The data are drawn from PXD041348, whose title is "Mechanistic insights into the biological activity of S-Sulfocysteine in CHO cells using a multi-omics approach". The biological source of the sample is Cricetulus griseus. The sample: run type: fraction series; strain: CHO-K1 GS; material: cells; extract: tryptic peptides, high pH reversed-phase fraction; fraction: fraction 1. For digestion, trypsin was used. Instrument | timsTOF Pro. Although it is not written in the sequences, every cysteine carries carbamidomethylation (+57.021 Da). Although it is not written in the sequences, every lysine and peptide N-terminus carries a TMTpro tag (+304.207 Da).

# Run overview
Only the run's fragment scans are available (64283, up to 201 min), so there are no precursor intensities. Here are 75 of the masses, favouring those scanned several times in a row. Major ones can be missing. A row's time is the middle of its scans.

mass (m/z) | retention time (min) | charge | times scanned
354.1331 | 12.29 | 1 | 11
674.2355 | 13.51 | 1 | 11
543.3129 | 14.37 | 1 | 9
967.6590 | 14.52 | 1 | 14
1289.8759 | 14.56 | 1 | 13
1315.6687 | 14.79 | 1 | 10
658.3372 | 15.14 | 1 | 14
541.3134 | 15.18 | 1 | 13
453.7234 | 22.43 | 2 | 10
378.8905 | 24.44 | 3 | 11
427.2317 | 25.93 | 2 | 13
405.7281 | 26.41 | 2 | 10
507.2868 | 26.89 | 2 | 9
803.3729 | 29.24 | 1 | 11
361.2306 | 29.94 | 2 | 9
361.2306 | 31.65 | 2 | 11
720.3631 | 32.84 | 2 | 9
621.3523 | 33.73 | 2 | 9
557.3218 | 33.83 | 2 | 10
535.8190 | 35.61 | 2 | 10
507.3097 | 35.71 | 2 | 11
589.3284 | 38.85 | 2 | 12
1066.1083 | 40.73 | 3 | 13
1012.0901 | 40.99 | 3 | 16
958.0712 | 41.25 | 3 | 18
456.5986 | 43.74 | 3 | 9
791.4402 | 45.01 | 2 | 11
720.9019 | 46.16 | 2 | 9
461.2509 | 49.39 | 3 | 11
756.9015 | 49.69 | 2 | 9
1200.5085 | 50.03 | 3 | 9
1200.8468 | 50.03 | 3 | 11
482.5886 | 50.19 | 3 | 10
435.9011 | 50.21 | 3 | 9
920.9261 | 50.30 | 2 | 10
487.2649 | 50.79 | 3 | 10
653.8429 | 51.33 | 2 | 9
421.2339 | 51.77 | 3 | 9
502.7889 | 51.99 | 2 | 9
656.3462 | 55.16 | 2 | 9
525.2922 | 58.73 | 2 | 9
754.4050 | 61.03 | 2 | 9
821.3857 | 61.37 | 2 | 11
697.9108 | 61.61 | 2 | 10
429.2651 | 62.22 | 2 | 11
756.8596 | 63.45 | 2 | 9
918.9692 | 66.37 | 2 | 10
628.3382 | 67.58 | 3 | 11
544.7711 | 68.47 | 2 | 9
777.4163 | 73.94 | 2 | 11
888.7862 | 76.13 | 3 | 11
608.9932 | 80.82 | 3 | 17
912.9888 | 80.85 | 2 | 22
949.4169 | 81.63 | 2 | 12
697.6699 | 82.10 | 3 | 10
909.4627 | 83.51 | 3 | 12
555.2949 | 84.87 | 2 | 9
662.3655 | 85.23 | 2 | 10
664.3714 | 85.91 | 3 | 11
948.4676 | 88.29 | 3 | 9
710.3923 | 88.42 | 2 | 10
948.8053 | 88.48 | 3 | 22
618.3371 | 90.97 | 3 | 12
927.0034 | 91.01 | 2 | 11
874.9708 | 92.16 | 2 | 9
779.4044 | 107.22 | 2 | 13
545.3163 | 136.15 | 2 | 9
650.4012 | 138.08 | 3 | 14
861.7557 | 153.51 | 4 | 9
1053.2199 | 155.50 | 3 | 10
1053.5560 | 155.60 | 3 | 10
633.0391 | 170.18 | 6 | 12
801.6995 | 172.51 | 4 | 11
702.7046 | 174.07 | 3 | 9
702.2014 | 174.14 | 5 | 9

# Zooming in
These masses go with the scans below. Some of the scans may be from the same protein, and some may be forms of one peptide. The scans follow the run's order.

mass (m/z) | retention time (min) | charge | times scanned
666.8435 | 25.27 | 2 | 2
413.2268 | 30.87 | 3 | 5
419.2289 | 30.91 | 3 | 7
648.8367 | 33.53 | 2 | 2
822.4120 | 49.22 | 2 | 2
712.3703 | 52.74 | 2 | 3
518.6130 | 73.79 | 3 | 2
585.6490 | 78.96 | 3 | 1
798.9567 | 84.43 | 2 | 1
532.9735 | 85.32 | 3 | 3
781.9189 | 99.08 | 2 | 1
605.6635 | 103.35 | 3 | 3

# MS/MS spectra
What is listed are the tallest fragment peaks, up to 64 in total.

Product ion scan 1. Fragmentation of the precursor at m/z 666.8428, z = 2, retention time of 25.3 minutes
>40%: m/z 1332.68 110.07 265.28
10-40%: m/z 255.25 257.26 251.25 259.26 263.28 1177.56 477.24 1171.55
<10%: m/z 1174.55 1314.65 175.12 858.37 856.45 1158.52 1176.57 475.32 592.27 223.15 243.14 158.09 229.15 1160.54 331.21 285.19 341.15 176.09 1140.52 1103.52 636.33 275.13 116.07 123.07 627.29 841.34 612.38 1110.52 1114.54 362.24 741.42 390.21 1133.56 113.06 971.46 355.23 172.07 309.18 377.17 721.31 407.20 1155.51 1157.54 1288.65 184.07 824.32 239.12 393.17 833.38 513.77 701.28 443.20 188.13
Annotation: 110.07 (imm H) | 158.09 (y1-NH3) | 175.12 (y1) | 362.24 (b1) | 390.21 (y3) | 475.32 (b2) | 477.24 (y4) | 513.77 (b7-H2O++) | 592.27 (y5) | 612.38 (b3) | 721.31 (y6) | 741.42 (b4) | 841.34 (y7-NH3) | 856.45 (b5) | 858.37 (y7) | 971.46 (y8) | 1332.68 (parent)
Leading candidate: GIHEDSTNR - probable
Source protein: Heat shock protein 90 alpha (cytosolic), class B member 1 (LOC100754792, A0A8C2MUK8)

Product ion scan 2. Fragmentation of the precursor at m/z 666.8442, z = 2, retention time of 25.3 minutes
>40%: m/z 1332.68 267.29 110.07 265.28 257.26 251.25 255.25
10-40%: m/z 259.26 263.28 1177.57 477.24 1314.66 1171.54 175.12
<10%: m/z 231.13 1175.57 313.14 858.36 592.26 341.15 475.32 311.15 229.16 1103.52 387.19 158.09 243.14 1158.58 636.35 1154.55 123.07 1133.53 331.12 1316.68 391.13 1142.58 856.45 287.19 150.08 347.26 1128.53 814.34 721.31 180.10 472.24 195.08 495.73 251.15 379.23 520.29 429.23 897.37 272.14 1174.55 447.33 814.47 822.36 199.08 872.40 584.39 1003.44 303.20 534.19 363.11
Same precursor as scan 1 and at about the same time. The peaks in common include scan 1's b2, b5, y4, y5, y6 and y7.
Annotation: 110.07 (imm H) | 158.09 (y1-NH3) | 272.14 (y2-NH3) | 447.33 (a2) | 472.24 (b6++) | 475.32 (b2) | 477.24 (y4) | 584.39 (a3) | 592.26 (y5) | 721.31 (y6) | 856.45 (b5) | 858.36 (y7) | 1158.58 (b8) | 1332.68 (parent)
Leading candidate: GIHEDSTNR - probable
Source protein: Heat shock protein 90 alpha (cytosolic), class B member 1 (LOC100754792, A0A8C2MUK8)

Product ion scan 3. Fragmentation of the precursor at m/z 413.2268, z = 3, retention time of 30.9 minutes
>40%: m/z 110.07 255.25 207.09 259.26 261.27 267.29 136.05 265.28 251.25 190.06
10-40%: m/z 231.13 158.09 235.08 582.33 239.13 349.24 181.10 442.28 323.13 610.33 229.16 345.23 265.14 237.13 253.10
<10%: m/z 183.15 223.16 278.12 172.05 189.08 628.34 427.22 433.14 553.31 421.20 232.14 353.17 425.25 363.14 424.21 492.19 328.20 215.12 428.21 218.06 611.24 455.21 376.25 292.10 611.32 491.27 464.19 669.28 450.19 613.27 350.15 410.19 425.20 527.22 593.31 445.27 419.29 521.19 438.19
Annotation: 110.07 (imm H) | 158.09 (y1-NH3) | 215.12 (y2-NH3) | 232.14 (y2) | 328.20 (y3-NH3) | 345.23 (y3) | 376.25 (b1) | 425.25 (y4-NH3) | 442.28 (y4) | 491.27 (b2) | 553.31 (y5) | 593.31 (y6-NH3) | 610.33 (y6) | 628.34 (b3)
Leading candidate: ADHGE(-h2o)PIGR - possible or AD(-h2o)HGEPIGR - unlikely
Source protein: Heat shock protein 90 alpha (cytosolic), class B member 1 (LOC100754792, A0A8C2MUK8), if the peptide is right

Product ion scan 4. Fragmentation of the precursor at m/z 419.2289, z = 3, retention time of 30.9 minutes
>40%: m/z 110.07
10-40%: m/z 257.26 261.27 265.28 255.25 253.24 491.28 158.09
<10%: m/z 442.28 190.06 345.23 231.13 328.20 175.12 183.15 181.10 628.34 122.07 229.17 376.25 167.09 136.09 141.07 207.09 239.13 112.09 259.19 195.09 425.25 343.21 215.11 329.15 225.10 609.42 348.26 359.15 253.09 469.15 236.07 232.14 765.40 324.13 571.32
Annotation: 110.07 (imm H) | 112.09 (imm R-NH3) | 158.09 (y1-NH3) | 167.09 (internal-HG-CO) | 175.12 (y1) | 195.09 (internal-HG) | 215.11 (y2-NH3) | 225.10 (internal-DH-CO) | 232.14 (y2) | 253.09 (internal-DH) | 324.13 (internal-HGE) | 328.20 (y3-NH3) | 345.23 (y3) | 348.26 (a1) | 376.25 (b1) | 425.25 (y4-NH3) | 442.28 (y4) | 491.28 (b2) | 571.32 (y5) | 628.34 (b3) | 765.40 (y7)
Leading candidate: ADHGEPIGR - confident
Source protein: Heat shock protein 90 alpha (cytosolic), class B member 1 (LOC100754792, A0A8C2MUK8)

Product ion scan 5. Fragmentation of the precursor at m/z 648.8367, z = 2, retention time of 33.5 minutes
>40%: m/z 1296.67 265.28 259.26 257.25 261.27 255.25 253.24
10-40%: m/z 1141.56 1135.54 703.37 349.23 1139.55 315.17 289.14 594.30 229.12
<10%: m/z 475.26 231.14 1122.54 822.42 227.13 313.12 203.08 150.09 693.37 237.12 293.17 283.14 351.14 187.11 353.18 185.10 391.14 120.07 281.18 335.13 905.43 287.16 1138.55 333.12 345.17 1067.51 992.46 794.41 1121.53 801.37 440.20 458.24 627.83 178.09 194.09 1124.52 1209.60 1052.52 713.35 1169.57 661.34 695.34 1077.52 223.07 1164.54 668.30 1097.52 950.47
Annotation: 458.24 (y4-NH3) | 475.26 (y4) | 594.30 (b3) | 693.37 (b4) | 703.37 (y6) | 801.37 (y7-NH3) | 822.42 (b5) | 905.43 (y8) | 950.47 (b6) | 1122.54 (b8) | 1296.67 (parent)
Leading candidate: SSDVEQTAR - probable
Source protein: non-specific serine/threonine protein kinase (Nek1, G3H3C3)

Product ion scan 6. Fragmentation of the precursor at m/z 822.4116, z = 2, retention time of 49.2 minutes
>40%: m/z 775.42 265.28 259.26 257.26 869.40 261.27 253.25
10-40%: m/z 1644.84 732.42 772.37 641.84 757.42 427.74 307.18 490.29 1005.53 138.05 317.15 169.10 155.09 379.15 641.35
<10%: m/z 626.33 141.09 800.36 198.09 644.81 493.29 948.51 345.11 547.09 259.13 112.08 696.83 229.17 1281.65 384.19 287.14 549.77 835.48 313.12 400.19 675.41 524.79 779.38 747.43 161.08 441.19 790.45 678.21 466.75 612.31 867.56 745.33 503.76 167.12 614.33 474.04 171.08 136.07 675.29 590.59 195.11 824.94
Annotation: 490.29 (b2) | 675.29 (y6) | 747.43 (a5) | 757.42 (b5-H2O) | 775.42 (b5) | 869.40 (y8)
Leading candidate: QGPSTPPPQSSQE - probable
Source protein: E3 ubiquitin-protein ligase MARCHF6 (Marchf6, A0A9J7JFY0)

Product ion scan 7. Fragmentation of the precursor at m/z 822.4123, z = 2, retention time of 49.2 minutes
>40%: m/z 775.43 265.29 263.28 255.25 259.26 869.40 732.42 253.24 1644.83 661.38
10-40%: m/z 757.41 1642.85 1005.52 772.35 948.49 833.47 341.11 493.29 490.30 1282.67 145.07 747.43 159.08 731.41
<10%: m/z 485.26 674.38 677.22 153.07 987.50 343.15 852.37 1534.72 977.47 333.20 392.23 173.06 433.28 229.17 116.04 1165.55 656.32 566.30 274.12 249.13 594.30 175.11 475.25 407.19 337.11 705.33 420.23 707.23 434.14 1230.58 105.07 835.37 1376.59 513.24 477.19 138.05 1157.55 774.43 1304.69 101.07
The same precursor as scan 6 and at about the same time. Recurring here: scan 6's b2, b5 and y8.
Annotation: 101.07 (imm Q) | 420.23 (internal-PPPQ) | 433.28 (b1) | 490.30 (b2) | 674.38 (b4) | 747.43 (a5) | 757.41 (b5-H2O) | 772.35 (y7) | 775.43 (b5) | 852.37 (y8-NH3) | 869.40 (y8)
Leading candidate: QGPSTPPPQSSQE - probable
Source protein: E3 ubiquitin-protein ligase MARCHF6 (Marchf6, A0A9J7JFY0)

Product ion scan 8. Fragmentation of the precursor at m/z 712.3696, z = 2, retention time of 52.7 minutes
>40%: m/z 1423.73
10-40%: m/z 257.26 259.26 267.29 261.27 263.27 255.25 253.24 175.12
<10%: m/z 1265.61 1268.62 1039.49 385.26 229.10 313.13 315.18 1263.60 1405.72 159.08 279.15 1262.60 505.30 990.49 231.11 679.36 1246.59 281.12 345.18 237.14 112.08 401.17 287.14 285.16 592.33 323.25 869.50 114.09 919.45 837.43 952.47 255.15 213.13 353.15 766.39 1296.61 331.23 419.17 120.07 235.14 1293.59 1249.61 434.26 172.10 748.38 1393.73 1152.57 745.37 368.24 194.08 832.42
Annotation: 175.12 (y1) | 255.15 (y2-NH3) | 385.26 (y3) | 434.26 (b1) | 505.30 (b2) | 592.33 (b3) | 679.36 (b4) | 745.37 (y7) | 748.38 (b5-H2O) | 766.39 (b5) | 832.42 (y8) | 837.43 (b6) | 919.45 (y9) | 990.49 (y10) | 1039.49 (b8) | 1152.57 (b9) | 1249.61 (b10) | 1423.73 (parent)
Leading candidate: EASSSASDLPR - probable
Source protein: 2-aminoethanethiol dioxygenase (A0A8C2LD26)

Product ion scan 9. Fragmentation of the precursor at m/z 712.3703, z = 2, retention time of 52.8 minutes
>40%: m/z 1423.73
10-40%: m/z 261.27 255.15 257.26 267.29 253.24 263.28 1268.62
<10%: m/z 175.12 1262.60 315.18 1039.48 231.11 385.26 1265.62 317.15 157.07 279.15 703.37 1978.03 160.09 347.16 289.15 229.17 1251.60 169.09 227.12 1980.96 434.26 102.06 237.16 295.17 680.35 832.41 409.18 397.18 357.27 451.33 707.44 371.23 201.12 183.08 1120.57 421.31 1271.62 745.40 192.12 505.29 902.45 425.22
The same precursor as scan 8 and at about the same time. Shared peaks include that scan's b1, b2, b8, y1, y3 and y8.
Annotation: 102.06 (imm E) | 175.12 (y1) | 385.26 (y3) | 434.26 (b1) | 505.29 (b2) | 703.37 (parent-H2O++) | 832.41 (y8) | 1039.48 (b8) | 1423.73 (parent)
Leading candidate: EASSSASDLPR - probable
Source protein: 2-aminoethanethiol dioxygenase (A0A8C2LD26)

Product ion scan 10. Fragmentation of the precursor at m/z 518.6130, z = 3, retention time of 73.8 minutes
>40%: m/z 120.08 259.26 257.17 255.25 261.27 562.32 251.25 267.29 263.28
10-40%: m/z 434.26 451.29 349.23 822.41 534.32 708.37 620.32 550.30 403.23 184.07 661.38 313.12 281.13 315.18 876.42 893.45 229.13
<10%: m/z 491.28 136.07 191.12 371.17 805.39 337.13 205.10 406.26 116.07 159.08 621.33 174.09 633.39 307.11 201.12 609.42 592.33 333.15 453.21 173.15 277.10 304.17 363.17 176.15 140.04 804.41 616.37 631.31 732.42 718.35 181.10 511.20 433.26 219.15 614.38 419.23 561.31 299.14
Annotation: 120.08 (imm F) | 403.23 (y3) | 406.26 (a1) | 434.26 (b1) | 534.32 (a2) | 550.30 (y4) | 562.32 (b2) | 621.33 (y5) | 633.39 (a3) | 661.38 (b3) | 708.37 (y6) | 732.42 (b4) | 804.41 (y7-H2O) | 805.39 (y7-NH3) | 822.41 (y7) | 876.42 (y8-NH3) | 893.45 (y8)
Leading candidate: EQVANSAFVER - confident
Source protein: Heat shock protein 90 alpha (cytosolic), class B member 1 (LOC100754792, A0A8C2MUK8)

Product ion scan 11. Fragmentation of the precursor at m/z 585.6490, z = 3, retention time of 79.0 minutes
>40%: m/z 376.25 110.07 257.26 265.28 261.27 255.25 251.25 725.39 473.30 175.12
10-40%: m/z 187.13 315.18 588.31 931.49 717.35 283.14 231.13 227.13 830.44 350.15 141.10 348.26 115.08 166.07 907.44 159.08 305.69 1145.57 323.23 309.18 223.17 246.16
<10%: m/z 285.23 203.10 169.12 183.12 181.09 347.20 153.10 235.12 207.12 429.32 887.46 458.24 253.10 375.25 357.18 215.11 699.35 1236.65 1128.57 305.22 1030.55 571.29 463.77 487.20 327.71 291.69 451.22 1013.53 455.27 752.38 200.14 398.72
Annotation: 110.07 (imm H) | 175.12 (y1) | 246.16 (y2) | 305.22 (whole tag) | 305.69 (b3++) | 348.26 (a1) | 357.18 (internal-LEN) | 376.25 (b1) | 473.30 (b2) | 571.29 (y5-NH3) | 588.31 (y5) | 699.35 (y6-H2O) | 717.35 (y6) | 725.39 (b4) | 830.44 (y7) | 931.49 (y8) | 1013.53 (y9-NH3) | 1030.55 (y9) | 1128.57 (y10-NH3) | 1145.57 (y10)
Leading candidate: APHDVTLENIDAR - confident
Source protein: Oncostatin-M-specific receptor subunit beta (Osmr, A0A9J7JFG1)

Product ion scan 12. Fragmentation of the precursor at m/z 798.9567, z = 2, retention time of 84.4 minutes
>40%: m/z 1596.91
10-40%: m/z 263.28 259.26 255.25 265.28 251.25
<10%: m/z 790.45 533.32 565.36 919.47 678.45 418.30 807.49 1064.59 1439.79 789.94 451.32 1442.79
Annotation: 418.30 (b1) | 451.32 (y1) | 533.32 (b2) | 565.36 (y2) | 678.45 (y3) | 790.45 (parent-NH3++) | 807.49 (y4) | 919.47 (b5) | 1064.59 (y6) | 1596.91 (parent)
Leading candidate: IDQEELNK - probable
Source protein: Heat shock protein 90 alpha (cytosolic), class B member 1 (LOC100754792, A0A8C2MUK8)

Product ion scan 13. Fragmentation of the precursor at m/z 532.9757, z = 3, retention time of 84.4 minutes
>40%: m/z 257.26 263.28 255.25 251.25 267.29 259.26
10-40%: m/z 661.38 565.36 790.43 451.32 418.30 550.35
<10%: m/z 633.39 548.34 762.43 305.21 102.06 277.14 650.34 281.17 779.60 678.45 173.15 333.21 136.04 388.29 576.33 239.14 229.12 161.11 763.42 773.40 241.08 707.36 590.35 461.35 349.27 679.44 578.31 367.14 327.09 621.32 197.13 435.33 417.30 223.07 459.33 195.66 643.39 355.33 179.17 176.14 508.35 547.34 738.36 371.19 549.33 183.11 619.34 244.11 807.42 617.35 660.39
The same neutral mass as scan 12, at another charge and at about the same time. Recurring here: that scan's b1, y1, y2 and y3.
Annotation: 102.06 (imm E) | 305.21 (whole tag) | 418.30 (b1) | 451.32 (y1) | 548.34 (y2-NH3) | 565.36 (y2) | 633.39 (a3) | 661.38 (b3) | 678.45 (y3) | 762.43 (a4) | 773.40 (b4-NH3) | 790.43 (b4)
Leading candidate: IDQEELNK - probable
Source protein: Heat shock protein 90 alpha (cytosolic), class B member 1 (LOC100754792, A0A8C2MUK8)

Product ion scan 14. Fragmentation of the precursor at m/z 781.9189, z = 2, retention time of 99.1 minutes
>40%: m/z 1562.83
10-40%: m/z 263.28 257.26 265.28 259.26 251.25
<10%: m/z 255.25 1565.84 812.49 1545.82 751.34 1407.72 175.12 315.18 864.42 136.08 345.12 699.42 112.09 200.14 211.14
Annotation: 112.09 (imm R-NH3) | 175.12 (y1) | 699.42 (y6) | 751.34 (b4) | 812.49 (y7) | 864.42 (b5) | 1562.83 (parent)
Leading candidate: DSEDLPLNISR - possible or DSEDIPLNLSR - possible
Source protein: Heat shock protein 90 alpha (cytosolic), class B member 1 (LOC100754792, A0A8C2MUK8), if the peptide is right

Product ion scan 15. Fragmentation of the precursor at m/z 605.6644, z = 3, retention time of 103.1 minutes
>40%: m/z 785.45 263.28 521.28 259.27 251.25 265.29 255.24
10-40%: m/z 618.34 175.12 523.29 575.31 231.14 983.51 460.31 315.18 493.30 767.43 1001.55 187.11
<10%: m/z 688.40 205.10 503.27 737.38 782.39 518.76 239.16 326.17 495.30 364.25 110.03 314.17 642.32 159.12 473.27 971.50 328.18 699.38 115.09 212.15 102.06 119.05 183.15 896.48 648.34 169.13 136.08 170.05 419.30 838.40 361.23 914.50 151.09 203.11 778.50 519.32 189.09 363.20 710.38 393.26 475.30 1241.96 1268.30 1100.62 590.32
Annotation: 326.17 (internal-PLD) | 364.25 (a1) | 493.30 (a2) | 503.27 (b2-H2O) | 521.28 (b2) | 575.31 (y5) | 590.32 (y11-H2O++) | 618.34 (b3) | 688.40 (y6) | 767.43 (y7-H2O) | 785.45 (y7) | 896.48 (y8-H2O) | 914.50 (y8) | 983.51 (y9-H2O) | 1100.62 (y10)
Leading candidate: SEPPVSEPLDVVSR - probable
Source protein: Phosphofurin acidic cluster sorting protein 1 isoform X8 (Pacs1, A0A9J7JKS3)

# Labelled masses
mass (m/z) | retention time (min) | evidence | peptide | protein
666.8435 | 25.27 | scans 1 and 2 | GIHEDSTNR | Heat shock protein 90 alpha (cytosolic), class B member 1 (A0A8C2MUK8)
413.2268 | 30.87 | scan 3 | ADHGE(-h2o)PIGR (uncertain) | Heat shock protein 90 alpha (cytosolic), class B member 1 (A0A8C2MUK8), if the peptide is right
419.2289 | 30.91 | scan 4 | ADHGEPIGR | Heat shock protein 90 alpha (cytosolic), class B member 1 (A0A8C2MUK8)
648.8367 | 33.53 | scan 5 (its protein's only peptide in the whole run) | SSDVEQTAR | Nek1 (rests on one peptide)
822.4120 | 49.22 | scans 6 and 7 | QGPSTPPPQSSQE | Marchf6
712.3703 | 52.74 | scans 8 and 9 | EASSSASDLPR | 2-aminoethanethiol dioxygenase (A0A8C2LD26)
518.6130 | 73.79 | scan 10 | EQVANSAFVER | Heat shock protein 90 alpha (cytosolic), class B member 1 (A0A8C2MUK8)
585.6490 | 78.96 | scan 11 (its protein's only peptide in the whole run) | APHDVTLENIDAR | Osmr (rests on one peptide)
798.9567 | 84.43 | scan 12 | IDQEELNK | Heat shock protein 90 alpha (cytosolic), class B member 1 (A0A8C2MUK8)
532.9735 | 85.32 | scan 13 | IDQEELNK | Heat shock protein 90 alpha (cytosolic), class B member 1 (A0A8C2MUK8)
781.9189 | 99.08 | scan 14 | DSEDLPLNISR (only a guess) | Heat shock protein 90 alpha (cytosolic), class B member 1 (A0A8C2MUK8), if the peptide is right
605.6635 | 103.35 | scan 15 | SEPPVSEPLDVVSR | Pacs1

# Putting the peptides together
- Scans 1, 2, 4, 10, 12 and 13: 4 peptides of Heat shock protein 90 alpha (cytosolic), class B member 1 (LOC100754792, A0A8C2MUK8). These scans cover residues 169-177, 277-284, 440-448 and 492-502 of its 724 residues. Scans 3 and 14 may belong here too.